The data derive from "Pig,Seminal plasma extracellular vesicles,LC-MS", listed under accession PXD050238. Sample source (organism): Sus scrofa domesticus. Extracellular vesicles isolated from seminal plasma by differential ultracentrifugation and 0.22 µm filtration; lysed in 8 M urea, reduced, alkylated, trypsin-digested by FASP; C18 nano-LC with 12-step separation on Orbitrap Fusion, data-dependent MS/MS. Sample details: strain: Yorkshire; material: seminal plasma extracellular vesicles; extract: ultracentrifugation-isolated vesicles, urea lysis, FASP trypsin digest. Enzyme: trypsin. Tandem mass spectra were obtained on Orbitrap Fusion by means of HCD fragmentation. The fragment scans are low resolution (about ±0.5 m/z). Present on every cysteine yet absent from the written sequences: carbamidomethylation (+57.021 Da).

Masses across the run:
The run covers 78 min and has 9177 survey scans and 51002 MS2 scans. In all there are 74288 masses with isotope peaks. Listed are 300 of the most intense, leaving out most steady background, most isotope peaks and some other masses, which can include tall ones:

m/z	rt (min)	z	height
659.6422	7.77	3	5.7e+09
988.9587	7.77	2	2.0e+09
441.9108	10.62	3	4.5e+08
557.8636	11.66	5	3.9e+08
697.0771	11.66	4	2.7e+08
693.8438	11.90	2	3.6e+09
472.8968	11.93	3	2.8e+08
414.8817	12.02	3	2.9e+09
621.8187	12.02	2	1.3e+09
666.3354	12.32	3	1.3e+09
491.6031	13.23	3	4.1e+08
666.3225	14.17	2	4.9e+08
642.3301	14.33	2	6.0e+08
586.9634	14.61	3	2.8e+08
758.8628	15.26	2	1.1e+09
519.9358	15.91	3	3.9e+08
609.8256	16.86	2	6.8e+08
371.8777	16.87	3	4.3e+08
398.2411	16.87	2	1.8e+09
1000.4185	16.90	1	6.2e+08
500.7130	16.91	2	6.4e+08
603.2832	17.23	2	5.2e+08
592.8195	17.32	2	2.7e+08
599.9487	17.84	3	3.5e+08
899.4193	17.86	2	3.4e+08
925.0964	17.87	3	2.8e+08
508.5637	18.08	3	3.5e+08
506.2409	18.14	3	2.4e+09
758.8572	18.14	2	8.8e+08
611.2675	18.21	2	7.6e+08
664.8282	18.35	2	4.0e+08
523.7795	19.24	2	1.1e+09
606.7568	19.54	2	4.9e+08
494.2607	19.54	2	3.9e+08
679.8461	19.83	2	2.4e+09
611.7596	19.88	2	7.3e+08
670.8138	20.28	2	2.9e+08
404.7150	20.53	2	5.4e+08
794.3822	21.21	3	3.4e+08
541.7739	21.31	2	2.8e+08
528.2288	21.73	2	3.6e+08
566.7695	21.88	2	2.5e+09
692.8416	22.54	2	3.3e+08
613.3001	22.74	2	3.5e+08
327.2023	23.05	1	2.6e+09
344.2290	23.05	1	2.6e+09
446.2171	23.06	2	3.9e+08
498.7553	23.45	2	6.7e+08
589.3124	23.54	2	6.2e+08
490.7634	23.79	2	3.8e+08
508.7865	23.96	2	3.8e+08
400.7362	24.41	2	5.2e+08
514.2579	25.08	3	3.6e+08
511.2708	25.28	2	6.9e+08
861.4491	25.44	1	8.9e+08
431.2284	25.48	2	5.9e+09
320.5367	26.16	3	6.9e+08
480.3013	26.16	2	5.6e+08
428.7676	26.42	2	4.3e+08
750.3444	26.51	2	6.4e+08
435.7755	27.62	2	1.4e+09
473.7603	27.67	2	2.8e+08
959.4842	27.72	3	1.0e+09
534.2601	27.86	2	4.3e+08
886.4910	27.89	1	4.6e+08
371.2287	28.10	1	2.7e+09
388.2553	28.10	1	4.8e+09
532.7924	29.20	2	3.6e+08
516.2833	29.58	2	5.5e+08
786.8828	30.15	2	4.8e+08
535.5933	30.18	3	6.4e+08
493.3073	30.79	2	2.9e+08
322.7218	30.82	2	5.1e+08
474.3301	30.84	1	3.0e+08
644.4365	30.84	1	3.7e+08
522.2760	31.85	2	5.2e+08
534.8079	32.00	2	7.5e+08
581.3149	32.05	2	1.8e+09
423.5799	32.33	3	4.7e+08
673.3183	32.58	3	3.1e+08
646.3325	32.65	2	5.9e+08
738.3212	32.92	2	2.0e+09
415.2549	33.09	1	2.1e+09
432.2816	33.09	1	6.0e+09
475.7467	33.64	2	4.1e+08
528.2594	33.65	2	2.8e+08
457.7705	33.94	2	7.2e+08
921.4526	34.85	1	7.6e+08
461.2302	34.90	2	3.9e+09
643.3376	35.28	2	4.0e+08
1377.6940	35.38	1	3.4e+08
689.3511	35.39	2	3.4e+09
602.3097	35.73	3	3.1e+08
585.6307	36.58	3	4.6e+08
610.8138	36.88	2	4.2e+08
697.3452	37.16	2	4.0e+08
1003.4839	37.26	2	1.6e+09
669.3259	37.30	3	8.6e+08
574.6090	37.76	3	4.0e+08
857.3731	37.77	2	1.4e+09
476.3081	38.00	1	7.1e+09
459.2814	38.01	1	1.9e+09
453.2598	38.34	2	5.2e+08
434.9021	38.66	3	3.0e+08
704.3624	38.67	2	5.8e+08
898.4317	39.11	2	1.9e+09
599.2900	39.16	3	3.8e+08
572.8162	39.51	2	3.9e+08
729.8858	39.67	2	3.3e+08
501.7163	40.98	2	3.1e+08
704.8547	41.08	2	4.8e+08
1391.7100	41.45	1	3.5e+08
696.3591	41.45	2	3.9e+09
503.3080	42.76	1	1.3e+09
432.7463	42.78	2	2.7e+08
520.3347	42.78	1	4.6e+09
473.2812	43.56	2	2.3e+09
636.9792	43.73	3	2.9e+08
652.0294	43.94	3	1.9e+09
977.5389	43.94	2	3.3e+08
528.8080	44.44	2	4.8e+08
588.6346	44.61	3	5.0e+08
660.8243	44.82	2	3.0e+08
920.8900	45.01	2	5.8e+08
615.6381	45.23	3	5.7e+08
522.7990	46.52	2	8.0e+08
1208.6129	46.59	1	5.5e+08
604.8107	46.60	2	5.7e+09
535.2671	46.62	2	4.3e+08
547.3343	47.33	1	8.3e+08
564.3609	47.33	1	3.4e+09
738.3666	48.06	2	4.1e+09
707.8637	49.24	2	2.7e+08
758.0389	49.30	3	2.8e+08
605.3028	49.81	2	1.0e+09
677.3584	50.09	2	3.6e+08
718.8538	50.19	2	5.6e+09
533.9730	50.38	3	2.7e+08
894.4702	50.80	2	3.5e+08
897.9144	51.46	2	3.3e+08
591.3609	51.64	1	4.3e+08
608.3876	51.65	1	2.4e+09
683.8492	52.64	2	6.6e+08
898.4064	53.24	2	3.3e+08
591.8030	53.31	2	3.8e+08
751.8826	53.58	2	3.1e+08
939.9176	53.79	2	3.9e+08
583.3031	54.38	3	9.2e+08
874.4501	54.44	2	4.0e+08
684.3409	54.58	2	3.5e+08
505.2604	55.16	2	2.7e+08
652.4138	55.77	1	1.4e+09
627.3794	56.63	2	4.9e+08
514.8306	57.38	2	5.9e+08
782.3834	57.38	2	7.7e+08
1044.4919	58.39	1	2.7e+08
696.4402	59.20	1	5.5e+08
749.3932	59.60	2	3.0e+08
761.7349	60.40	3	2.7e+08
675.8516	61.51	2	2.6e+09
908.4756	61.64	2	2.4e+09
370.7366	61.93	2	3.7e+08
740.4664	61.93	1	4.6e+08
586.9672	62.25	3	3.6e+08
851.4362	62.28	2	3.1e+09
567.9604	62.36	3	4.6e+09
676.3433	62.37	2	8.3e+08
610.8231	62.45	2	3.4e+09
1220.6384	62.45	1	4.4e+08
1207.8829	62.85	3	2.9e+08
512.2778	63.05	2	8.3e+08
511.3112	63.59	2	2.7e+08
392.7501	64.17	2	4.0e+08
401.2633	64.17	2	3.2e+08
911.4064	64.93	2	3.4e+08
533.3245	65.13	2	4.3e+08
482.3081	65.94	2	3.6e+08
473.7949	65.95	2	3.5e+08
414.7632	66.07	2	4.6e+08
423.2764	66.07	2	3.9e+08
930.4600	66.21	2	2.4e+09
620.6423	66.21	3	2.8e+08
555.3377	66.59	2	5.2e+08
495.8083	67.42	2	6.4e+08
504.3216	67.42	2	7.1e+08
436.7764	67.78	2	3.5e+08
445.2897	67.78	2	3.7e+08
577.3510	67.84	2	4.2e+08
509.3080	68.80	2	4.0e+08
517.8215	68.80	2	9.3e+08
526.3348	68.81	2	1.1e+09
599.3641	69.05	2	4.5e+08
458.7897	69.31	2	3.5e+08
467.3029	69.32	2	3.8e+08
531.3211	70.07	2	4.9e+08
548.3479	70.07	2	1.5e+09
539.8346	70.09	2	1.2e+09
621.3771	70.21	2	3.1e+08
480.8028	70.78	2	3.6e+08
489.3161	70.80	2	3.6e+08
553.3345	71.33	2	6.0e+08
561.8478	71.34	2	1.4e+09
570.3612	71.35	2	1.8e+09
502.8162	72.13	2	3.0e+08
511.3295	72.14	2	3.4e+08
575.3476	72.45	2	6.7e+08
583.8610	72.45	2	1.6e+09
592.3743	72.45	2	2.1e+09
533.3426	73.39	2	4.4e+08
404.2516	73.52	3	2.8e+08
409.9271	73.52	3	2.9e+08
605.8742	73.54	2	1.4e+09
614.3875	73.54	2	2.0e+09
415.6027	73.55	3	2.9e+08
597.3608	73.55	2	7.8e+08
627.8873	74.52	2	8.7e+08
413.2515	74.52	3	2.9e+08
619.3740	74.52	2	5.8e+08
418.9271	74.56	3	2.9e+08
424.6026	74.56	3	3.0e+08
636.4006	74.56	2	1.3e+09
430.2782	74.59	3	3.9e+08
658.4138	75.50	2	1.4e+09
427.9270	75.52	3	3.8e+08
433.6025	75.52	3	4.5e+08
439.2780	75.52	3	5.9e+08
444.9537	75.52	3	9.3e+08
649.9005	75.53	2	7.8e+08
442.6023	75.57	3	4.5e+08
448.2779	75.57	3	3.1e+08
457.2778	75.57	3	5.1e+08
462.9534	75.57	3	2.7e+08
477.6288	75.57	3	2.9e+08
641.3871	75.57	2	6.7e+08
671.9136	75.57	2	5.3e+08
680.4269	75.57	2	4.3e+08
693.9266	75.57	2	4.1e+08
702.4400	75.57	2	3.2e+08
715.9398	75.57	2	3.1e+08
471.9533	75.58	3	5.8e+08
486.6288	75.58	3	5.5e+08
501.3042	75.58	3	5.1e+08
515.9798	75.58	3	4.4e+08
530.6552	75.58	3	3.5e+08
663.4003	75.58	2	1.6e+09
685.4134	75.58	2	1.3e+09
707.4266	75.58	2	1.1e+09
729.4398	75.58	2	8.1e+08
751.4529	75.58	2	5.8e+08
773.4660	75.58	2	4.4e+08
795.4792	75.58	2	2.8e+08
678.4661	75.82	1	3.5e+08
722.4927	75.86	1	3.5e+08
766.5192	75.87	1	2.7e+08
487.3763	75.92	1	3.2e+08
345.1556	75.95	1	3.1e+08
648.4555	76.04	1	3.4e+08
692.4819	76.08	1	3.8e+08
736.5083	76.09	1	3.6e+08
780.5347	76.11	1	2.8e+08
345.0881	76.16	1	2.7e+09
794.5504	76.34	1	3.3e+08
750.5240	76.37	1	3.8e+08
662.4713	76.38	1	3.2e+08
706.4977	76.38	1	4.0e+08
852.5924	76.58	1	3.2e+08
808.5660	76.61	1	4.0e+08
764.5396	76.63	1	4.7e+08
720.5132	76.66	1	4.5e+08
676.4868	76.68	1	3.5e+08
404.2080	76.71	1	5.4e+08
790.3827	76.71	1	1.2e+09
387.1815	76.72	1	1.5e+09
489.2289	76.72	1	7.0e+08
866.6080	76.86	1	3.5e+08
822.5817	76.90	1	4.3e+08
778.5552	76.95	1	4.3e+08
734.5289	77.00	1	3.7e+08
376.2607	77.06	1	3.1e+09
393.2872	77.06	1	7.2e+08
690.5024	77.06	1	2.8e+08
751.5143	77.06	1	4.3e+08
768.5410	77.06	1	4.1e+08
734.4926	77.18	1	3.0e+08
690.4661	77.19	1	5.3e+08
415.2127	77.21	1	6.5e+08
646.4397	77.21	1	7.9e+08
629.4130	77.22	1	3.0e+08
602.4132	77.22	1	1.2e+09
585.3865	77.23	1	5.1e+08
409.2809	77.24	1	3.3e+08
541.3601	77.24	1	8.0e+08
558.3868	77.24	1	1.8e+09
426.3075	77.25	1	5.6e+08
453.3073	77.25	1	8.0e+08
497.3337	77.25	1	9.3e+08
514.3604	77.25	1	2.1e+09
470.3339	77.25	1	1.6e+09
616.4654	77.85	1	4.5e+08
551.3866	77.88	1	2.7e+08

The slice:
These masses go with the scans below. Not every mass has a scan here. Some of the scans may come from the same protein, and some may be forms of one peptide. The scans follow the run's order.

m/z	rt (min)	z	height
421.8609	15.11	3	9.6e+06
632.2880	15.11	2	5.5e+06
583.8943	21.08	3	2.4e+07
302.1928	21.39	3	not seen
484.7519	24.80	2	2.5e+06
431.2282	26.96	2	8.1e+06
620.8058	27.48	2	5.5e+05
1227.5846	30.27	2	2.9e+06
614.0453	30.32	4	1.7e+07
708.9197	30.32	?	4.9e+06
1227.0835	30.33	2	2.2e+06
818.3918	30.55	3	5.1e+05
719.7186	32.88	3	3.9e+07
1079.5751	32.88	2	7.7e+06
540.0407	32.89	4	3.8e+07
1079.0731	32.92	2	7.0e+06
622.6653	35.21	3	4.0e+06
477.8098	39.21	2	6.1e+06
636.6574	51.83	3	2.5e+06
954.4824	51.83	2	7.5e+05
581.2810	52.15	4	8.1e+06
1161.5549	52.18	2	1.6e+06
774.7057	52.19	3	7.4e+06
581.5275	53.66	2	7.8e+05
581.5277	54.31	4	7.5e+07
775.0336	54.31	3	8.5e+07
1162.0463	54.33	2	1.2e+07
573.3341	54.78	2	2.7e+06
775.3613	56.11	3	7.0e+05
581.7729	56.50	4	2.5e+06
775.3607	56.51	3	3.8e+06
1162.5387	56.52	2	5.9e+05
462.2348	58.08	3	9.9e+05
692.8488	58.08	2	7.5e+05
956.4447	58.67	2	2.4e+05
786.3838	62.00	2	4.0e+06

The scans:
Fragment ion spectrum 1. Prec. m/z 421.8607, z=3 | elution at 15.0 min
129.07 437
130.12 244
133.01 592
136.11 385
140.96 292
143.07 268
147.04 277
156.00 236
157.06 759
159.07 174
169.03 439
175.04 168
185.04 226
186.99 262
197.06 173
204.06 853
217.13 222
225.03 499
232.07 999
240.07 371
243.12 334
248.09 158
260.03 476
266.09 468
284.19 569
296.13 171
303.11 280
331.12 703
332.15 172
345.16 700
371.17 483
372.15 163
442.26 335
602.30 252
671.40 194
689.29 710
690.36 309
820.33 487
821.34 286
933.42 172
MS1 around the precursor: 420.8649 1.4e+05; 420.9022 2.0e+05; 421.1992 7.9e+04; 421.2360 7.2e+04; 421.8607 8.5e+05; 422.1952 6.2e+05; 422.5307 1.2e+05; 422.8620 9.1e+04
Peak assignments: 147.04: y1 +K | 284.19: y2 +H | 371.17: y3 +S | 442.26: y4 +A | 602.30: y5 +C | 689.29: y6 +S | 345.16: y6 2+ | 820.33: y7 +M | 933.42: y8 +L | 260.03: b2 +VC | 331.12: b3 +A | 129.07: y1-H2O | 266.09: y2-H2O | 232.07: a2 | 303.11: a3 | 372.15: y3 13C | 690.36: y6 13C | 821.34: y7 13C
Leading candidate: VCALMSCASHK 99%
Protein: Aldo-keto reductase family 1 member B1 (AKR1B1, P80276)

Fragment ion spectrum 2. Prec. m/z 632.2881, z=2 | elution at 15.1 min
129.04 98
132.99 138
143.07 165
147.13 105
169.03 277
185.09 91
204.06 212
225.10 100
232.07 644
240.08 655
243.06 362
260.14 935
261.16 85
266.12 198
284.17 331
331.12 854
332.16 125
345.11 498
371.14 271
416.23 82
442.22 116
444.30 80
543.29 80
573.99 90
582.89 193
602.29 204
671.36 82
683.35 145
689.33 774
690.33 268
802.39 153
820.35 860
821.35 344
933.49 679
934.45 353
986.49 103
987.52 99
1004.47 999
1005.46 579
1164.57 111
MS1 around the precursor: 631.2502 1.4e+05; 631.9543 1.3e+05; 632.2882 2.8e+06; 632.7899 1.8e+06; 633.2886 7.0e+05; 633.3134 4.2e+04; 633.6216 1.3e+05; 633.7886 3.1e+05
The same neutral mass as scan 1, at another charge and at about the same time. Recurring here: that scan's y2, y3, y4, y5, y6, y6 2+, y7 and y8.
Peak assignments: 147.13: y1 +K | 284.17: y2 +H | 371.14: y3 +S | 442.22: y4 +A | 602.29: y5 +C | 689.33: y6 +S | 345.11: y6 2+ | 820.35: y7 +M | 933.49: y8 +L | 1004.47: y9 +A | 1164.57: y10 +C | 582.89: y10 2+ | 260.14: b2 +VC | 331.12: b3 +A | 444.30: b4 +L | 129.04: y1-H2O | 266.12: y2-H2O | 671.36: y6-H2O | 802.39: y7-H2O | 986.49: y9-H2O | 573.99: y10-H2O 2+ | 232.07: a2 | 416.23: a4 | 690.33: y6 13C | 821.35: y7 13C | 934.45: y8 13C | 1005.46: y9 13C
Leading candidate: VCALMSCASHK 99%
Protein: Aldo-keto reductase family 1 member B1 (AKR1B1, P80276)

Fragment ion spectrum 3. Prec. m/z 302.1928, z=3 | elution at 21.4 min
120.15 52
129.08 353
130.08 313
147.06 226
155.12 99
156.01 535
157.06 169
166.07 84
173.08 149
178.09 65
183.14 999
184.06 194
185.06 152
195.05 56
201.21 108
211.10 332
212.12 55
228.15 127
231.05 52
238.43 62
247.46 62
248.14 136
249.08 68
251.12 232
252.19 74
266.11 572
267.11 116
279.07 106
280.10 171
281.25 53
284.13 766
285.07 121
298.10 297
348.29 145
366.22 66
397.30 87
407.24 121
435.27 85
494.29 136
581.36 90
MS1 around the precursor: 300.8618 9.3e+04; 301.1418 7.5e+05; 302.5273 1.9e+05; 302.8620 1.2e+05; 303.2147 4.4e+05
Peak assignments: 147.06: y1 +K | 284.13: y2 +H | 397.30: y3 +I | 494.29: y4 +P | 248.14: y4 2+ | 581.36: y5 +S | 211.10: b2 +IP | 129.08: y1-H2O | 266.11: y2-H2O | 183.14: a2
Leading candidate: IPLSPIHK 98%
Protein: Ectonucleotide pyrophosphatase/phosphodiesterase family member 1 (ENPP1, A0A287AT99)

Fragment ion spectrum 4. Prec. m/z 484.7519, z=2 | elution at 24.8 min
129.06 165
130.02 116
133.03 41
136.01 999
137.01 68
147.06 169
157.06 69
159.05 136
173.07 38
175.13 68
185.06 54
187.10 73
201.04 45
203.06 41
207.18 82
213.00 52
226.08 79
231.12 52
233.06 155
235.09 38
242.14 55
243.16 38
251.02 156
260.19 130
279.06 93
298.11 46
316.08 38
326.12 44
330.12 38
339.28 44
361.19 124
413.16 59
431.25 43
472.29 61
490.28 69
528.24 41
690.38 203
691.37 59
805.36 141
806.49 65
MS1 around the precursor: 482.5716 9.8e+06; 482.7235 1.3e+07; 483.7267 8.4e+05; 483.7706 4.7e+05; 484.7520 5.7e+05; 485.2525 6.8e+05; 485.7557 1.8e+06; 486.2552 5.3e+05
Peak assignments: 147.06: y1 +K | 260.19: y2 +L | 361.19: y3 +T | 490.28: y4 +E | 690.38: y6 +SL | 805.36: y7 +D | 279.06: b2 +YD | 129.06: y1-H2O | 242.14: y2-H2O | 472.29: y4-H2O | 251.02: a2 | 806.49: y7 13C
Leading candidate: YDSLETLK 99%
Protein: Ectonucleotide pyrophosphatase/phosphodiesterase family member 1 (ENPP1, A0A287AT99)

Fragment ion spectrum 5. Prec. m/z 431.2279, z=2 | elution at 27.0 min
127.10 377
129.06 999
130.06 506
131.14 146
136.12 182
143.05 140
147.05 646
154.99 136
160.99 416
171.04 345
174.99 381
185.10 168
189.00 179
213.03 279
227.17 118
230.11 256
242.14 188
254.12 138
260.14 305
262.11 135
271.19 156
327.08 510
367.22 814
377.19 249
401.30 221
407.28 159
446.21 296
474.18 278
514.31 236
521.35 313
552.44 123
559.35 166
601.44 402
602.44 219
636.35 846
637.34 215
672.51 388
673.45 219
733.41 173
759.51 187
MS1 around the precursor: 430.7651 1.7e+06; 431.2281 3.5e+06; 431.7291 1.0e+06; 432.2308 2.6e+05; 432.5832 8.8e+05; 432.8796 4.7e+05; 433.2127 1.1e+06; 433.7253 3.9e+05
Peak assignments: 147.05: y1 +K | 260.14: y2 +L | 407.28: y3 +F | 521.35: y4 +N | 636.35: y5 +D | 733.41: y6 +P | 367.22: y6 2+ | 129.06: b2 +AG | 242.14: y2-H2O | 637.34: y5 13C
Leading candidate: AGPDNFLK 99%
Protein: Carbohydrate-binding protein AQN-3 (P24020) (or a close relative)

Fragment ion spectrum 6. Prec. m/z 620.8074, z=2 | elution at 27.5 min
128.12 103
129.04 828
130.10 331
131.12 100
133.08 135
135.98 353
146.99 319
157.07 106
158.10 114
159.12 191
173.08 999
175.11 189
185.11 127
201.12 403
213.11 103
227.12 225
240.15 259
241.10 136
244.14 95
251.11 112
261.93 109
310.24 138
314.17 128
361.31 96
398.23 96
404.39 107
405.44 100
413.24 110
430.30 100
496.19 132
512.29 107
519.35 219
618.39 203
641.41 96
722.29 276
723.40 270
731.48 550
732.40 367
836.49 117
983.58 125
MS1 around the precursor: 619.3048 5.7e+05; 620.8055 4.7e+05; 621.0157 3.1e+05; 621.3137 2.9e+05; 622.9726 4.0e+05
Peak assignments: 146.99: y1 +K | 310.24: y2 +Y | 496.19: y3 +W | 722.29: y5 +PE | 836.49: y6 +N | 983.58: y7 +F | 519.35: b4 | 129.04: y1-H2O | 240.15: b2-H2O | 135.98: Y immonium | 159.12: W immonium
Leading candidate: EKFNPEWYK 98%
Protein: Ectonucleotide pyrophosphatase/phosphodiesterase family member 1 (ENPP1, A0A287AT99)

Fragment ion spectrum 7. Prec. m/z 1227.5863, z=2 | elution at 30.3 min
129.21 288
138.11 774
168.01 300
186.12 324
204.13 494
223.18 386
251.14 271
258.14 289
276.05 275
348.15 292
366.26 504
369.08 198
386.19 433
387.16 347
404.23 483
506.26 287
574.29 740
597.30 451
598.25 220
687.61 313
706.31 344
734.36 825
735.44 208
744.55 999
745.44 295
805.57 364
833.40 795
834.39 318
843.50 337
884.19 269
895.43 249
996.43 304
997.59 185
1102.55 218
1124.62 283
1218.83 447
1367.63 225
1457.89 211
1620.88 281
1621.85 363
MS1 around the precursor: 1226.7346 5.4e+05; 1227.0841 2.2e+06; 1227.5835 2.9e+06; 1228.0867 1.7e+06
Peak assignments: 276.05: y2 +EK | 404.23: y3 +Q | 574.29: y5 +GL | 687.61: y6 +L | 744.55: y7 +G | 843.50: y8 +V | 1457.89: y13 | 1620.88: y14 +Y | 251.14: b2 +HI | 366.26: b3 +D | 597.30: b5 +CA | 734.36: b6 +H | 833.40: b7 +V | 996.43: b8 +Y | 1124.62: b9 +Q | 1367.63: b11 +NE | 884.19: b15 2+ | 129.21: y1-H2O | 258.14: y2-H2O | 386.19: y3-H2O | 348.15: b3-H2O | 223.18: a2 | 706.31: a6 | 598.25: b5 13C | 735.44: b6 13C | 745.44: y7 13C | 834.39: b7 13C | 997.59: b8 13C
Leading candidate: HIDCAHVYQNENEVGLGLQEK with an M+1 precursor 99%
Protein: Aldo-keto reductase family 1 member B1 (AKR1B1, P80276)

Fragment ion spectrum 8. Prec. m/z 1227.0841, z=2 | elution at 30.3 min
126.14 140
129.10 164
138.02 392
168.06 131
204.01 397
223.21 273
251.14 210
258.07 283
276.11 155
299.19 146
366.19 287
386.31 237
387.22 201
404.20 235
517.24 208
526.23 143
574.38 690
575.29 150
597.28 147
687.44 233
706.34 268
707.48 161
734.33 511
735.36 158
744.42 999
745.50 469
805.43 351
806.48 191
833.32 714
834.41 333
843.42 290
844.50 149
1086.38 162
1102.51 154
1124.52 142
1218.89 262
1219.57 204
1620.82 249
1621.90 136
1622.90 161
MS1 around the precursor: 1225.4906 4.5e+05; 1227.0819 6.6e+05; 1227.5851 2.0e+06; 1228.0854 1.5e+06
Peak assignments: 276.11: y2 +EK | 404.20: y3 +Q | 517.24: y4 +L | 574.38: y5 +G | 687.44: y6 +L | 744.42: y7 +G | 843.42: y8 +V | 1620.82: y14 | 251.14: b2 +HI | 366.19: b3 +D | 526.23: b4 +C | 597.28: b5 +A | 734.33: b6 +H | 833.32: b7 +V | 1124.52: b9 +YQ | 129.10: y1-H2O | 258.07: y2-H2O | 223.21: a2 | 706.34: a6 | 805.43: a7 | 1218.89: precursor-NH3 2+ | 575.29: y5 13C | 735.36: b6 13C | 745.50: y7 13C | 834.41: b7 13C | 844.50: y8 13C | 1621.90: y14 13C
Leading candidate: HIDCAHVYQNENEVGLGLQEK 99%
Protein: Aldo-keto reductase family 1 member B1 (AKR1B1, P80276)

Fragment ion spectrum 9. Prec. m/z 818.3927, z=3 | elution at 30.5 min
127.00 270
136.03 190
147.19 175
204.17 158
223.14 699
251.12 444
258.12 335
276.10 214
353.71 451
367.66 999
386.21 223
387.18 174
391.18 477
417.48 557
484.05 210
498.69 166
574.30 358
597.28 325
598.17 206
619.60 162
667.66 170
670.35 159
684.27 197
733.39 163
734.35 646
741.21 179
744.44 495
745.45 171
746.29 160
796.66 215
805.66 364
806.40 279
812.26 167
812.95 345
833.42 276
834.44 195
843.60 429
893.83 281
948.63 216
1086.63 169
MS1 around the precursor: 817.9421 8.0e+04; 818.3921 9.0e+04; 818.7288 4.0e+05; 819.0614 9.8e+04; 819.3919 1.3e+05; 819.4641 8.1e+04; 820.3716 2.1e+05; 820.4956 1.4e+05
The same neutral mass as scan 8, in a different charge state and at about the same time. Shared peaks include that scan's b2, b5, b6, b7, y2, y5, y7 and y8.
Peak assignments: 147.19: y1 +K | 276.10: y2 +E | 574.30: y5 +GLQ | 744.44: y7 +GL | 843.60: y8 +V | 1086.63: y10 +NE | 251.12: b2 +HI | 597.28: b5 +DCA | 734.35: b6 +H | 367.66: b6 2+ | 833.42: b7 +V | 417.48: b7 2+ | 498.69: b8 2+ +Y | 741.21: b12 2+ | 805.66: b13 2+ +E | 386.21: y3-H2O | 670.35: y6-NH3 | 223.14: a2 | 619.60: b10 2+ or y16 3+ | 684.27: b11 2+ or b18 3+ | 136.03: Y immonium | 745.45: y7 13C
Leading candidate: HIDCAHVYQNENEVGLGLQEK 99%
Protein: Aldo-keto reductase family 1 member B1 (AKR1B1, P80276)

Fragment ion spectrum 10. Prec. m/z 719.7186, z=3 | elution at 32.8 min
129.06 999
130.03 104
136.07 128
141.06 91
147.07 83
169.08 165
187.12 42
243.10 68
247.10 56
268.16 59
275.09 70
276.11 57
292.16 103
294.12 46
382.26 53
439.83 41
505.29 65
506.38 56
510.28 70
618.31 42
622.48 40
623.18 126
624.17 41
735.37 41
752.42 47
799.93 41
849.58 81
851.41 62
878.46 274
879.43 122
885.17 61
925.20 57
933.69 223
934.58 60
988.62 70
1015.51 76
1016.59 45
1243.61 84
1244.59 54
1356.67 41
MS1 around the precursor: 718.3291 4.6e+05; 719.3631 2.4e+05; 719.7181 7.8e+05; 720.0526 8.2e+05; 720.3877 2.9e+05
Peak assignments: 147.07: y1 +K | 505.29: y4 +TQE | 618.31: y5 +L | 878.46: y7 +PY | 439.83: y7 2+ | 1015.51: y8 +H | 1243.61: y10 +EV | 622.48: y10 2+ | 1356.67: y11 +I | 799.93: y13 2+ +NQ | 849.58: y14 2+ +V | 885.17: y15 2+ +A | 933.69: y16 2+ +P | 292.16: b2 +YK | 129.06: y1-H2O | 988.62: y17-H2O 2+ | 275.09: b2-NH3 | 136.07: Y immonium | 879.43: y7 13C | 1016.59: y8 13C | 1244.59: y10 13C
Leading candidate: YKPAVNQIEVHPYLTQEK 99%
Protein: Aldo-keto reductase family 1 member B1 (AKR1B1, P80276)

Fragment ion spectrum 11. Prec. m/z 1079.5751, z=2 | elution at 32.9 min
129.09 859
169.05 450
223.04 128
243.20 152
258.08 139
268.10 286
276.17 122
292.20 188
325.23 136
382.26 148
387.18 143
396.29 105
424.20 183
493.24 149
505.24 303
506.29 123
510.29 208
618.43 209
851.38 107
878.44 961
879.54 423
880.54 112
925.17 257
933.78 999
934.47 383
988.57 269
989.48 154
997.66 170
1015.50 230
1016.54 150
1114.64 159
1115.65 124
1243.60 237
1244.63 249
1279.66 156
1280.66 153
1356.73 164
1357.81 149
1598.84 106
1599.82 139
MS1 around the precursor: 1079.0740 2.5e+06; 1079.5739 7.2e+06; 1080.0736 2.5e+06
Peak assignments: 276.17: y2 +EK | 505.24: y4 +TQ | 618.43: y5 +L | 878.44: y7 +PY | 1015.50: y8 +H | 1114.64: y9 +V | 1243.60: y10 +E | 1356.73: y11 +I | 1598.84: y13 +NQ | 933.78: y16 2+ +PAV | 997.66: y17 2+ +K | 292.20: b2 +YK | 1279.66: b11 | 129.09: y1-H2O | 258.08: y2-H2O | 387.18: y3-NH3 | 988.57: y17-H2O 2+ | 506.29: y4 13C | 879.54: y7 13C | 1016.54: y8 13C | 1115.65: y9 13C | 1280.66: b11 13C | 1357.81: y11 13C
Leading candidate: YKPAVNQIEVHPYLTQEK with an M+1 precursor 99%
Protein: Aldo-keto reductase family 1 member B1 (AKR1B1, P80276)

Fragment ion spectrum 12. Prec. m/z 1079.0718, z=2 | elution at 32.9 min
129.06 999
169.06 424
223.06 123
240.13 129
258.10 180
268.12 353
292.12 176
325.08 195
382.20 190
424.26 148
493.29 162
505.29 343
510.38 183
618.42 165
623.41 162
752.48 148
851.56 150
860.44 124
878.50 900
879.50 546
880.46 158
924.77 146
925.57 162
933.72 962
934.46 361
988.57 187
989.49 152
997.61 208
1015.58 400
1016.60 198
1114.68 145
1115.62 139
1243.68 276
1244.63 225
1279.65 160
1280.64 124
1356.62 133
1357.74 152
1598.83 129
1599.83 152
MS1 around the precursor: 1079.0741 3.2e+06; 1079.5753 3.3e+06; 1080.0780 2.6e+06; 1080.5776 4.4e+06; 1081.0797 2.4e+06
Same neutral mass as scan 10, at another charge and at about the same time. Recurring here: that scan's b2, y4, y5, y7, y8, y10, y11 and y16 2+.
Peak assignments: 505.29: y4 | 618.42: y5 +L | 878.50: y7 +PY | 1015.58: y8 +H | 1114.68: y9 +V | 1243.68: y10 +E | 1356.62: y11 +I | 1598.83: y13 +NQ | 933.72: y16 2+ +PAV | 292.12: b2 +YK | 1279.65: b11 | 129.06: y1-H2O | 258.10: y2-H2O | 860.44: y7-H2O | 988.57: y17-H2O 2+ | 997.61: y17 2+ or y8-H2O | 879.50: y7 13C | 1016.60: y8 13C | 1244.63: y10 13C | 1280.64: b11 13C | 1599.83: y13 13C
Leading candidate: YKPAVNQIEVHPYLTQEK 99%
Protein: Aldo-keto reductase family 1 member B1 (AKR1B1, P80276)

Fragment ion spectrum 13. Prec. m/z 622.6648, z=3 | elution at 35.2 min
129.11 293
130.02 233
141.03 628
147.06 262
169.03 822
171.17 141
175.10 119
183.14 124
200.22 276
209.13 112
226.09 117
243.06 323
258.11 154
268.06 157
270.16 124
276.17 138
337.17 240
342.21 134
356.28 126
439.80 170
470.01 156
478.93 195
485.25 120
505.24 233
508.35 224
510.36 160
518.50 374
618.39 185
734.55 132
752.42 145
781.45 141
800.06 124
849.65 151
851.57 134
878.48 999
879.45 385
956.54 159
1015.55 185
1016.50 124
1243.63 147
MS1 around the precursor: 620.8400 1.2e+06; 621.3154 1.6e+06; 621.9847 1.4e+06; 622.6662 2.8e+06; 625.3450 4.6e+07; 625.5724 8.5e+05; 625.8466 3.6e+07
Relative to scan 12, this peptide measures about 291.16 Da lighter. The peaks in common include scan 12's y4, y5, y7, y8 and y10.
Peak assignments: 147.06: y1 +K | 276.17: y2 +E | 505.24: y4 +TQ | 618.39: y5 +L | 781.45: y6 +Y | 878.48: y7 +P | 439.80: y7 2+ | 1015.55: y8 +H | 508.35: y8 2+ | 1243.63: y10 +EV | 800.06: y13 2+ +NQI | 849.65: y14 2+ +V | 169.03: b2 +PA | 268.06: b3 +V | 510.36: b5 +NQ | 752.42: b7 +IE | 129.11: y1-H2O | 258.11: y2-H2O | 141.03: a2 | 851.57: b15-H2O 2+ or b8 | 879.45: y7 13C | 1016.50: y8 13C
Leading candidate: PAVNQIEVHPYLTQEK 99%
Protein: Aldo-keto reductase family 1 member B1 (AKR1B1, P80276)

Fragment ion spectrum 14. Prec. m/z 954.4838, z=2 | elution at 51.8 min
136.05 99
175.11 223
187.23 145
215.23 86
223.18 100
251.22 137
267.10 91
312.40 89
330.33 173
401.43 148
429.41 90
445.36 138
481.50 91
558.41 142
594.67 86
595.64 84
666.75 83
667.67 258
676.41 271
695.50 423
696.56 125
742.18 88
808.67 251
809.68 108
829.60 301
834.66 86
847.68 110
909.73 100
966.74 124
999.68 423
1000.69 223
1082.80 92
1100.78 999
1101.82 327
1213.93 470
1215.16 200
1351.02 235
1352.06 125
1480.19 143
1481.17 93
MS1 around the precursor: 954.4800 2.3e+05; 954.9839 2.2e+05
Peak assignments: 829.60: y6 | 999.68: y8 +GL | 1100.78: y9 +T | 1213.93: y10 +I | 1351.02: y11 +H | 847.68: y14 2+ +DVE | 215.23: b2 +IT | 330.33: b3 +D | 429.41: b4 +V | 558.41: b5 +E | 695.50: b6 +H | 808.67: b7 +I | 909.73: b8 +T | 966.74: b9 +G | 1082.80: y9-H2O | 312.40: b3-H2O | 187.23: a2 | 401.43: a4 | 696.56: b6 13C | 809.68: b7 13C | 1000.69: y8 13C | 1101.82: y9 13C | 1352.06: y11 13C
Leading candidate: ITDVEHITGLSFYQER 99%
Protein: Ectonucleotide pyrophosphatase/phosphodiesterase family member 1 (ENPP1, A0A287AT99)

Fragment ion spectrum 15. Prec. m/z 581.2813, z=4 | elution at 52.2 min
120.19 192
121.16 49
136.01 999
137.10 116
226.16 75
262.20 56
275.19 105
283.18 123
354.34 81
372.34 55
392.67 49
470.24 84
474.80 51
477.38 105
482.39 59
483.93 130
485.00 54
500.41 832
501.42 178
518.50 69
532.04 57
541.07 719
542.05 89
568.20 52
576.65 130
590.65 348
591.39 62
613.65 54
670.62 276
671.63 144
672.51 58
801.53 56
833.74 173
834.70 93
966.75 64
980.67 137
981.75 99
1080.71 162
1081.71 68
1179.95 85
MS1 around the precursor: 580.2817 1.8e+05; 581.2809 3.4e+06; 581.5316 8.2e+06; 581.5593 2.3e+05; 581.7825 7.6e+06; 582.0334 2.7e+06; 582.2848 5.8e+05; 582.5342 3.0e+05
Peak assignments: 275.19: y3 +GAK | 500.41: y5 +PQ | 613.65: y6 +I | 670.62: y7 +G | 833.74: y8 +Y | 980.67: y9 +F | 477.38: b4 | 966.75: b9 | 483.93: b9 2+ | 1080.71: b10 +N | 541.07: b10 2+ | 1179.95: b11 +V | 590.65: b11 2+ | 482.39: y5-H2O | 801.53: b8-H2O | 532.04: b10-H2O 2+ | 120.19: F immonium | 136.01: Y immonium | 501.42: y5 13C | 671.63: y7 13C | 834.70: y8 13C | 981.75: y9 13C | 1081.71: b10 13C
Leading candidate: DSHHPASSFNVYFYGIPQGAK 99%
Protein: Carbohydrate-binding protein AQN-3 (P24020)

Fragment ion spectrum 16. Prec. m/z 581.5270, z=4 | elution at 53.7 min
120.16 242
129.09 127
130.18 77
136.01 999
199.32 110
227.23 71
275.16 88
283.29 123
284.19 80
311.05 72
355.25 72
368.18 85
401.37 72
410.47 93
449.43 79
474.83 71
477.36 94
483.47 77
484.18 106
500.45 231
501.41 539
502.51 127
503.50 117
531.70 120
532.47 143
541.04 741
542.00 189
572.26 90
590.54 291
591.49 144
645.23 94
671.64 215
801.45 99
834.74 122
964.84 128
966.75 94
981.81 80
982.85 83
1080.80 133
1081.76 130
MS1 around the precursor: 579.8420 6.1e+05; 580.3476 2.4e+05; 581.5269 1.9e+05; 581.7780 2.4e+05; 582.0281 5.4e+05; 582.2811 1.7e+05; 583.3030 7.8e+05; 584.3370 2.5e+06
Compared with scan 15, the neutral mass is about 0.98 Da heavier. Recurring here: scan 15's b4, b9, b9 2+, b10 2+, b11 2+ and y3.
Peak assignments: 275.16: y3 +GAK | 501.41: y5 +PQ[+0.9840] | 671.64: y7 +GI | 834.74: y8 +Y | 981.81: y9 +F | 477.36: b4 | 410.47: b8 2+ | 966.75: b9 +F | 484.18: b9 2+ | 541.04: b10 2+ +N | 590.54: b11 2+ +V | 483.47: y5-H2O | 964.84: y9-NH3 | 801.45: b8-H2O | 449.43: a4 | 120.16: F immonium | 136.01: Y immonium | 502.51: y5 13C
Leading candidate: DSHHPASSFNVYFYGIPQ[+0.9840]GAK 85%; or DSHHPASSFN[+0.9840]VYFYGIPQGAK 5%
The fragments leave the site open.
Protein: Carbohydrate-binding protein AQN-3 (P24020)

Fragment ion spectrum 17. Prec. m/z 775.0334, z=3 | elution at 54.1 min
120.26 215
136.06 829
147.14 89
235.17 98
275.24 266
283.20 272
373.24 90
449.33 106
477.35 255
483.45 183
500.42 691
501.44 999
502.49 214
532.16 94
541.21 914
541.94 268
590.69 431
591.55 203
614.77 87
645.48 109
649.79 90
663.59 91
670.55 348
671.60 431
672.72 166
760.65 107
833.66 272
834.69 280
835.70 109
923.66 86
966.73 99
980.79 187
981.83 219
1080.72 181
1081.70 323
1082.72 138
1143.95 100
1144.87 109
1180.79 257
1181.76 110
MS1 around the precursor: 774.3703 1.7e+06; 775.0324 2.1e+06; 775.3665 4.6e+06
The same neutral mass as scan 16, at another charge and at about the same time. A modification may sit on another residue here, which would move the fragments between the two sites. Recurring here: scan 16's b4, b9, b10 2+, b11 2+ and y3.
Peak assignments: 147.14: y1 +K | 275.24: y3 +GA | 500.42: y5 +PQ | 670.55: y7 +GI | 833.66: y8 +Y | 980.79: y9 +F | 1143.95: y10 +Y | 477.35: b4 | 645.48: b6 +PA | 966.73: b9 +SSF | 1081.70: b10 +N[+0.9840] | 541.21: b10 2+ | 1180.79: b11 +V | 590.69: b11 2+ | 483.45: y5-NH3 | 663.59: b12-H2O 2+ | 120.26: F immonium | 136.06: Y immonium | 1082.72: b10 13C | 1181.76: b11 13C
Leading candidate: DSHHPASSFN[+0.9840]VYFYGIPQGAK 95%
Protein: Carbohydrate-binding protein AQN-3 (P24020)

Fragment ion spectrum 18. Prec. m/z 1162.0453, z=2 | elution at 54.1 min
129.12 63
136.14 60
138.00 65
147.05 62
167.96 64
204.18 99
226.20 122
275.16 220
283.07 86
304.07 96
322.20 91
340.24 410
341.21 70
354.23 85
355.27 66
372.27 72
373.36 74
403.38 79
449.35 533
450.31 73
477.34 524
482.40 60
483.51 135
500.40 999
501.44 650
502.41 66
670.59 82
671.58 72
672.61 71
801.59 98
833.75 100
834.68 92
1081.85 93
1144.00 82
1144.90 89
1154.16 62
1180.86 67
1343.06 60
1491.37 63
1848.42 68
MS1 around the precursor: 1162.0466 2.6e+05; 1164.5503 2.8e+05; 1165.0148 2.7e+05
Same neutral mass as scan 17, at another charge and at about the same time. The peaks in common include scan 17's b10, b11, y1, y3, y5, y7, y8 and y10.
Peak assignments: 147.05: y1 +K | 275.16: y3 +GA | 403.38: y4 +Q | 500.40: y5 +P | 670.59: y7 +GI | 833.75: y8 +Y | 1144.00: y10 +YF | 340.24: b3 +DSH | 477.34: b4 +H | 1081.85: b10 | 1180.86: b11 +V | 129.12: y1-H2O | 482.40: y5-H2O | 483.51: y5-NH3 | 322.20: b3-H2O | 801.59: b8-H2O | 449.35: a4 | 136.14: Y immonium
Leading candidate: DSHHPASSFN[+0.9840]VYFYGIPQGAK 80%
Protein: Carbohydrate-binding protein AQN-3 (P24020), if the peptide is right

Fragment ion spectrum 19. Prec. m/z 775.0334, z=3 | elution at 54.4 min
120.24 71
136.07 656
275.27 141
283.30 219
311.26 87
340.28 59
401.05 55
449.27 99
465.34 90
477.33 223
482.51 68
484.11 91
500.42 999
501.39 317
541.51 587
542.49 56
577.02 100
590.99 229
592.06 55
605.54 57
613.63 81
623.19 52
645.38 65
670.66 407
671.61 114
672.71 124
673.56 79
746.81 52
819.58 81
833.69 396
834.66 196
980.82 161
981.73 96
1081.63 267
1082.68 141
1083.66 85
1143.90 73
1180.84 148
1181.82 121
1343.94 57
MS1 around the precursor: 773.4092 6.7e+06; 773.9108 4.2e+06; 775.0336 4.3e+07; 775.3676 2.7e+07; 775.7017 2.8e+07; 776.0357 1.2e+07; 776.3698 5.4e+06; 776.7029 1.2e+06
Same precursor as scan 17 and at about the same time. Shared peaks include scan 17's b11, b11 2+, y3, y5, y7, y8, y9 and y10.
Peak assignments: 275.27: y3 +GAK | 500.42: y5 +PQ | 613.63: y6 +I | 670.66: y7 +G | 833.69: y8 +Y | 980.82: y9 +F | 1143.90: y10 +Y | 340.28: b3 +DSH | 477.33: b4 +H | 645.38: b6 +PA | 819.58: b8 +SS | 484.11: b9 2+ +F | 1081.63: b10 +N[+0.9840] | 541.51: b10 2+ | 1180.84: b11 +V | 590.99: b11 2+ | 1343.94: b12 +Y | 672.71: b12 2+ | 482.51: y5-H2O | 120.24: F immonium | 136.07: Y immonium | 501.39: y5 13C | 671.61: y7 13C | 834.66: y8 13C | 981.73: y9 13C | 1082.68: b10 13C | 1181.82: b11 13C
Leading candidate: DSHHPASSFN[+0.9840]VYFYGIPQGAK 90%
Protein: Carbohydrate-binding protein AQN-3 (P24020)

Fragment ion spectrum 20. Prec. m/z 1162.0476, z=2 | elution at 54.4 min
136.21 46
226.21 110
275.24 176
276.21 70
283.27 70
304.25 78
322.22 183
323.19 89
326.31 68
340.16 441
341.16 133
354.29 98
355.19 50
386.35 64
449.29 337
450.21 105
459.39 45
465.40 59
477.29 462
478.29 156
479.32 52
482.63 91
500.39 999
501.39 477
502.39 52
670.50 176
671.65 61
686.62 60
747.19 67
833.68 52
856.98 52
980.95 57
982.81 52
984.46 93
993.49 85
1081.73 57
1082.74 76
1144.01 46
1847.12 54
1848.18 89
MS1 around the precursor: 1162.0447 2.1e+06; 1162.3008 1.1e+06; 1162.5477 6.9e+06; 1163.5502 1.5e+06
Same neutral mass as scan 17, in a different charge state and at about the same time. The peaks in common include scan 17's b4, y3, y5, y7 and y8.
Peak assignments: 275.24: y3 +GAK | 500.39: y5 +PQ | 670.50: y7 +GI | 833.68: y8 +Y | 1847.12: y17 | 340.16: b3 +DSH | 477.29: b4 +H | 386.35: y4-NH3 | 322.22: b3-H2O | 459.39: b4-H2O | 449.29: a4 | 136.21: Y immonium | 478.29: b4 13C | 671.65: y7 13C
Leading candidate: DSHHPASSFN[+0.9840]VYFYGIPQGAK 80%
Protein: Carbohydrate-binding protein AQN-3 (P24020), if the peptide is right

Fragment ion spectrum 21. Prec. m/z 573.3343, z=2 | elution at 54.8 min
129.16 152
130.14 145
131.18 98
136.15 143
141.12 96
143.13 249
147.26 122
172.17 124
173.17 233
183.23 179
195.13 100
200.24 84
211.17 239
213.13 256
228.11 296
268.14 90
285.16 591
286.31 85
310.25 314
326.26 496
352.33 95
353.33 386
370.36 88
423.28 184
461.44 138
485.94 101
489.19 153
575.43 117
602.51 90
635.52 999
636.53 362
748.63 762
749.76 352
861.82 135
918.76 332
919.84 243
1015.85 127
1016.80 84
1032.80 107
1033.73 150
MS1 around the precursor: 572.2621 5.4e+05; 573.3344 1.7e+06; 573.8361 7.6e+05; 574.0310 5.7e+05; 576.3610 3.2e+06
Peak assignments: 147.26: y1 +K | 310.25: y2 +Y | 423.28: y3 +L | 635.52: y5 +PD | 748.63: y6 +L | 861.82: y7 +I | 918.76: y8 +G | 1032.80: y9 +N | 228.11: b2 +IN | 285.16: b3 +G | 129.16: y1-H2O | 211.17: b2-NH3 | 268.14: b3-NH3 | 200.24: a2 | 370.36: a4 | 136.15: Y immonium | 636.53: y5 13C | 749.76: y6 13C | 919.84: y8 13C
Leading candidate: INGILPDLYK 99%
Protein: Ectonucleotide pyrophosphatase/phosphodiesterase family member 1 (ENPP1, A0A287AT99)

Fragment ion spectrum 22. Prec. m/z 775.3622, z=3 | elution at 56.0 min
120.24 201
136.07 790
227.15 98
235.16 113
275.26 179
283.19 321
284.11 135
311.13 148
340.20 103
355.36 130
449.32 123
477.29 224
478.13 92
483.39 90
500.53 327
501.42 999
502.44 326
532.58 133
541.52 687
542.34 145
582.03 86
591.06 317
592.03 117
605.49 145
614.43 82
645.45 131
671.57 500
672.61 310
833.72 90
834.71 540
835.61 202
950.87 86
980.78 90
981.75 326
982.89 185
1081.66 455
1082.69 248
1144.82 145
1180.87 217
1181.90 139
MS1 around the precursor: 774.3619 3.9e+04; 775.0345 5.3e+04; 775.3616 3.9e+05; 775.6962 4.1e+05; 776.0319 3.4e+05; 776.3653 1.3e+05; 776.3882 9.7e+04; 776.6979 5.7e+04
Relative to scan 16, this peptide measures about 0.99 Da heavier. Recurring here: scan 16's b4, b10 2+, y3, y5, y7, y8 and y9.
Peak assignments: 275.26: y3 +GAK | 501.42: y5 +PQ[+0.9840] | 614.43: y6 +I | 671.57: y7 +G | 834.71: y8 +Y | 981.75: y9 +F | 1144.82: y10 +Y | 340.20: b3 +DSH | 477.29: b4 +H | 645.45: b6 +PA | 1081.66: b10 | 541.52: b10 2+ | 1180.87: b11 +V | 591.06: b11 2+ | 483.39: y5-H2O | 532.58: b10-H2O 2+ | 582.03: b11-H2O 2+ | 120.24: F immonium | 136.07: Y immonium | 478.13: b4 13C | 502.44: y5 13C | 835.61: y8 13C | 982.89: y9 13C | 1082.69: b10 13C | 1181.90: b11 13C
Leading candidate: DSHHPASSFN[+0.9840]VYFYGIPQ[+0.9840]GAK 90%
Protein: Carbohydrate-binding protein AQN-3 (P24020)

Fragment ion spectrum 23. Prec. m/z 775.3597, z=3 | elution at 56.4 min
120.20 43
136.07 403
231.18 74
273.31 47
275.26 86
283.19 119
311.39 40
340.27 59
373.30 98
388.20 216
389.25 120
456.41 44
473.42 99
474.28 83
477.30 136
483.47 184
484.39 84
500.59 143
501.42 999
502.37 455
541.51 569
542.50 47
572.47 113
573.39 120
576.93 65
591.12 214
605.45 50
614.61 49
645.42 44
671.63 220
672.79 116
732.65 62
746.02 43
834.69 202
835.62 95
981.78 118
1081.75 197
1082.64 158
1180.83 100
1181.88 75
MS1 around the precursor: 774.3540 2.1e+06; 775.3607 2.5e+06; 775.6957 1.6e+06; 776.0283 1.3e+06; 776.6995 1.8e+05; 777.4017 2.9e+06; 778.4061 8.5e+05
The same precursor as scan 22 and at about the same time. The peaks in common include that scan's b11, b11 2+, y3, y5, y6, y7, y8 and y9.
Peak assignments: 275.26: y3 +GAK | 501.42: y5 +PQ[+0.9840] | 614.61: y6 +I | 671.63: y7 +G | 834.69: y8 +Y | 981.78: y9 +F | 340.27: b3 +DSH | 477.30: b4 +H | 645.42: b6 +PA | 732.65: b7 +S | 1081.75: b10 +SFN[+0.9840] | 541.51: b10 2+ | 1180.83: b11 +V | 591.12: b11 2+ | 746.02: b13 2+ +YF | 483.47: y5-H2O | 120.20: F immonium | 136.07: Y immonium | 502.37: y5 13C | 835.62: y8 13C | 1082.64: b10 13C | 1181.88: b11 13C
Leading candidate: DSHHPASSFN[+0.9840]VYFYGIPQ[+0.9840]GAK 95%
Protein: Carbohydrate-binding protein AQN-3 (P24020)

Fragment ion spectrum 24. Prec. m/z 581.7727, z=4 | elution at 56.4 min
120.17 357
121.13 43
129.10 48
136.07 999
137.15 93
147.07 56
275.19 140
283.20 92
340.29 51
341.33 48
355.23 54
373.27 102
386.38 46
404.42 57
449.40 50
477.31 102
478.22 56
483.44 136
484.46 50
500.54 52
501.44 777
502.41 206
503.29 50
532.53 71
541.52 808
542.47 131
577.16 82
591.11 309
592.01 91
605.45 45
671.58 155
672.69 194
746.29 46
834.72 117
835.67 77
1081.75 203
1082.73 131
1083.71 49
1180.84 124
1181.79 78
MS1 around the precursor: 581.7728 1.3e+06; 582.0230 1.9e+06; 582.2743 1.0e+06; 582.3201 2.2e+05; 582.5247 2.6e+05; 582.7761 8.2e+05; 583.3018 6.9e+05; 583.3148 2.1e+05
The same neutral mass as scan 22, at another charge and at about the same time. Recurring here: scan 22's b10, b10 2+, b11, b11 2+, y3, y5, y7 and y8.
Peak assignments: 275.19: y3 +GAK | 404.42: y4 +Q[+0.9840] | 501.44: y5 +P | 671.58: y7 +GI | 834.72: y8 +Y | 340.29: b3 +DSH | 477.31: b4 +H | 1081.75: b10 | 541.52: b10 2+ | 1180.84: b11 +V | 591.11: b11 2+ | 672.69: b12 2+ +Y | 746.29: b13 2+ +F | 386.38: y4-H2O | 483.44: y5-H2O | 532.53: b10-H2O 2+ | 449.40: a4 | 120.17: F immonium | 136.07: Y immonium | 502.41: y5 13C | 835.67: y8 13C | 1082.73: b10 13C | 1181.79: b11 13C
Leading candidate: DSHHPASSFN[+0.9840]VYFYGIPQ[+0.9840]GAK 85%
Protein: Carbohydrate-binding protein AQN-3 (P24020)

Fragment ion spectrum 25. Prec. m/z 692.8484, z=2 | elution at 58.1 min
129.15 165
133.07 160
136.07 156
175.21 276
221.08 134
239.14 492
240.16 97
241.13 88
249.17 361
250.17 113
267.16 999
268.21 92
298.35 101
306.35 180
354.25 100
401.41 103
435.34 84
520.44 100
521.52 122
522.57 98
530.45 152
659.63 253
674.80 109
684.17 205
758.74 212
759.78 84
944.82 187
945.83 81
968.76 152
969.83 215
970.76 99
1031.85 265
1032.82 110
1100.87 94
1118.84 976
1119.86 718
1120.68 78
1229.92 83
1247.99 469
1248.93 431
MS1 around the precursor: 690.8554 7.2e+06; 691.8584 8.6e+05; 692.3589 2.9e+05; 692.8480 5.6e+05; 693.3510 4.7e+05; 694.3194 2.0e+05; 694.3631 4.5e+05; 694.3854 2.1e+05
Peak assignments: 175.21: y1 +R | 401.41: y3 +LL | 530.45: y4 +E | 659.63: y5 +E | 758.74: y6 +V | 944.82: y7 +W | 1031.85: y8 +S | 1118.84: y9 +S | 1247.99: y10 +E | 267.16: b2 +HE | 354.25: b3 +S | 1100.87: y9-H2O | 1229.92: y10-H2O | 249.17: b2-H2O | 239.14: a2 | 684.17: precursor-H2O 2+ | 759.78: y6 13C | 945.83: y7 13C | 1032.82: y8 13C | 1119.86: y9 13C | 1248.93: y10 13C
Leading candidate: HESSWVEELLR 99%
Protein: Ectonucleotide pyrophosphatase/phosphodiesterase family member 1 (ENPP1, A0A287AT99)

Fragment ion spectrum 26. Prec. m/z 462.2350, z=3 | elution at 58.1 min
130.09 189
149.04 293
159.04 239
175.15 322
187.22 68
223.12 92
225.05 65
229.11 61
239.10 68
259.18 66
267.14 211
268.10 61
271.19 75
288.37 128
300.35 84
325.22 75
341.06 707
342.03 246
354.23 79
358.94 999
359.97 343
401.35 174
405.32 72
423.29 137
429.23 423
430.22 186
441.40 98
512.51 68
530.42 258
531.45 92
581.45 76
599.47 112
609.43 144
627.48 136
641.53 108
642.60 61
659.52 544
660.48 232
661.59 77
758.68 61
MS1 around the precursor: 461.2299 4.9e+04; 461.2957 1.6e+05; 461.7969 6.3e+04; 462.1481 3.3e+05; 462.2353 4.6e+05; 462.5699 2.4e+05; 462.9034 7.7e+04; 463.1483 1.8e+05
Same neutral mass as scan 25, in a different charge state and at about the same time. Recurring here: scan 25's b2, b3, y1, y3, y4, y5 and y6.
Peak assignments: 175.15: y1 +R | 288.37: y2 +L | 401.35: y3 +L | 530.42: y4 +E | 659.52: y5 +E | 758.68: y6 +V | 267.14: b2 +HE | 354.23: b3 +S | 441.40: b4 +S | 627.48: b5 +W | 271.19: y2-NH3 | 512.51: y4-H2O | 423.29: b4-H2O | 609.43: b5-H2O | 239.10: a2 | 159.04: W immonium | 531.45: y4 13C | 660.48: y5 13C
Leading candidate: HESSWVEELLR 99%
Protein: Ectonucleotide pyrophosphatase/phosphodiesterase family member 1 (ENPP1, A0A287AT99)

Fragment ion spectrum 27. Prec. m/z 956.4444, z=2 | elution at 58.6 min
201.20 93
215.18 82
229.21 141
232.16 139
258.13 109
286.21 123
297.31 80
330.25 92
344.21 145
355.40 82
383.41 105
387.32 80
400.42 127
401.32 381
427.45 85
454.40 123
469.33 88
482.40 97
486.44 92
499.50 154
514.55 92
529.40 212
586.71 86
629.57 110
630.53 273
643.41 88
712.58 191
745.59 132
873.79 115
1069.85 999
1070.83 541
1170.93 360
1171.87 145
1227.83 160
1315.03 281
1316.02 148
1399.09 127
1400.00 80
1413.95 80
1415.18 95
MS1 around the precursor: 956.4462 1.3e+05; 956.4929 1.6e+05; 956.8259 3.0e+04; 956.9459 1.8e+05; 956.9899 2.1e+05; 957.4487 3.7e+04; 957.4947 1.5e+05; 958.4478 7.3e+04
Peak assignments: 232.16: y2 +GR | 712.58: y6 | 1170.93: y10 | 1227.83: y11 +G | 1315.03: y12 +S | 1413.95: y13 +V | 286.21: b3 +N[+0.9840]GI | 400.42: b4 +N | 499.50: b5 +V | 330.25: y3-NH3 | 383.41: b4-NH3 | 482.40: b5-NH3 | 1171.87: y10 13C | 1316.02: y12 13C
Leading candidate: N[+0.9840]GINVVSGPVFDSDYDGR 85%
Protein: Ectonucleotide pyrophosphatase/phosphodiesterase family member 1 (ENPP1, A0A287AT99)

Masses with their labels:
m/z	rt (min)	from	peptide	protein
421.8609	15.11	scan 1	VCALMSCASHK	AKR1B1
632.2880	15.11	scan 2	VCALMSCASHK	AKR1B1
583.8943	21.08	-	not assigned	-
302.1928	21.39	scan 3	IPLSPIHK	ENPP1
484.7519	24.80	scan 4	YDSLETLK	ENPP1
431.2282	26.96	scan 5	AGPDNFLK	Carbohydrate-binding protein AQN-3 (P24020) (or a close relative)
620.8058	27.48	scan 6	EKFNPEWYK	ENPP1
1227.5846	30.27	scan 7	HIDCAHVYQNENEVGLGLQEK with an M+1 precursor	AKR1B1
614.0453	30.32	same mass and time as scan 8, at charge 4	HIDCAHVYQNENEVGLGLQEK	AKR1B1
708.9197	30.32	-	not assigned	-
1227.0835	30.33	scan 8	HIDCAHVYQNENEVGLGLQEK	AKR1B1
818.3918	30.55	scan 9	HIDCAHVYQNENEVGLGLQEK	AKR1B1
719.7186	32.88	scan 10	YKPAVNQIEVHPYLTQEK	AKR1B1
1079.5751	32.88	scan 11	YKPAVNQIEVHPYLTQEK with an M+1 precursor	AKR1B1
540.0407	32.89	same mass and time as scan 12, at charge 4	YKPAVNQIEVHPYLTQEK	AKR1B1
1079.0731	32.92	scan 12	YKPAVNQIEVHPYLTQEK	AKR1B1
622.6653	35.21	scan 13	PAVNQIEVHPYLTQEK	AKR1B1
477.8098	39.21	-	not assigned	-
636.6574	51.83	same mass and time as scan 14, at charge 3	ITDVEHITGLSFYQER	ENPP1
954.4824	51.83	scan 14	ITDVEHITGLSFYQER	ENPP1
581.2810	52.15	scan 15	DSHHPASSFNVYFYGIPQGAK	Carbohydrate-binding protein AQN-3 (P24020)
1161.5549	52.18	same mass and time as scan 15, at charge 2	DSHHPASSFNVYFYGIPQGAK	Carbohydrate-binding protein AQN-3 (P24020)
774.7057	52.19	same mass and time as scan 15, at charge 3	DSHHPASSFNVYFYGIPQGAK	Carbohydrate-binding protein AQN-3 (P24020)
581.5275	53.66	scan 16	DSHHPASSFNVYFYGIPQ[+0.9840]GAK (site uncertain)	Carbohydrate-binding protein AQN-3 (P24020)
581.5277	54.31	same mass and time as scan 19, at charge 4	DSHHPASSFN[+0.9840]VYFYGIPQGAK	Carbohydrate-binding protein AQN-3 (P24020)
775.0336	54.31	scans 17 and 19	DSHHPASSFN[+0.9840]VYFYGIPQGAK	Carbohydrate-binding protein AQN-3 (P24020)
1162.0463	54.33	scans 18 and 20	DSHHPASSFN[+0.9840]VYFYGIPQGAK (uncertain)	Carbohydrate-binding protein AQN-3 (P24020), if the peptide is right
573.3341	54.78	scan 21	INGILPDLYK	ENPP1
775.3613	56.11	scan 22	DSHHPASSFN[+0.9840]VYFYGIPQ[+0.9840]GAK	Carbohydrate-binding protein AQN-3 (P24020)
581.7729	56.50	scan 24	DSHHPASSFN[+0.9840]VYFYGIPQ[+0.9840]GAK	Carbohydrate-binding protein AQN-3 (P24020)
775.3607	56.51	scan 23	DSHHPASSFN[+0.9840]VYFYGIPQ[+0.9840]GAK	Carbohydrate-binding protein AQN-3 (P24020)
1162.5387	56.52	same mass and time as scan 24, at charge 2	DSHHPASSFN[+0.9840]VYFYGIPQ[+0.9840]GAK	Carbohydrate-binding protein AQN-3 (P24020)
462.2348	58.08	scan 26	HESSWVEELLR	ENPP1
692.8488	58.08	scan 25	HESSWVEELLR	ENPP1
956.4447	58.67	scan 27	N[+0.9840]GINVVSGPVFDSDYDGR	ENPP1
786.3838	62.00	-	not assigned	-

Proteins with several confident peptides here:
- Scans 1, 2, 7, 8, 9, 10, 11, 12 and 13: 4 peptides of Aldo-keto reductase family 1 member B1 (AKR1B1, P80276). These scans cover residues 42-62, 178-195 and 298-308 of its 316 residues.
- Scans 3, 4, 6, 14, 21, 25, 26 and 27: 7 peptides of Ectonucleotide pyrophosphatase/phosphodiesterase family member 1 (ENPP1, A0A287AT99). These scans cover residues 294-302, 329-338, 718-725, 789-814, 873-883 and 889-904 of its 925 residues.
- Scans 5, 15, 16, 17, 19, 22, 23 and 24: 2 peptides of Carbohydrate-binding protein AQN-3 (P24020). These scans cover residues 65-72 and 95-115 of its 116 residues. 1 of the peptides could also come from a close relative. Scans 18 and 20 may belong here too.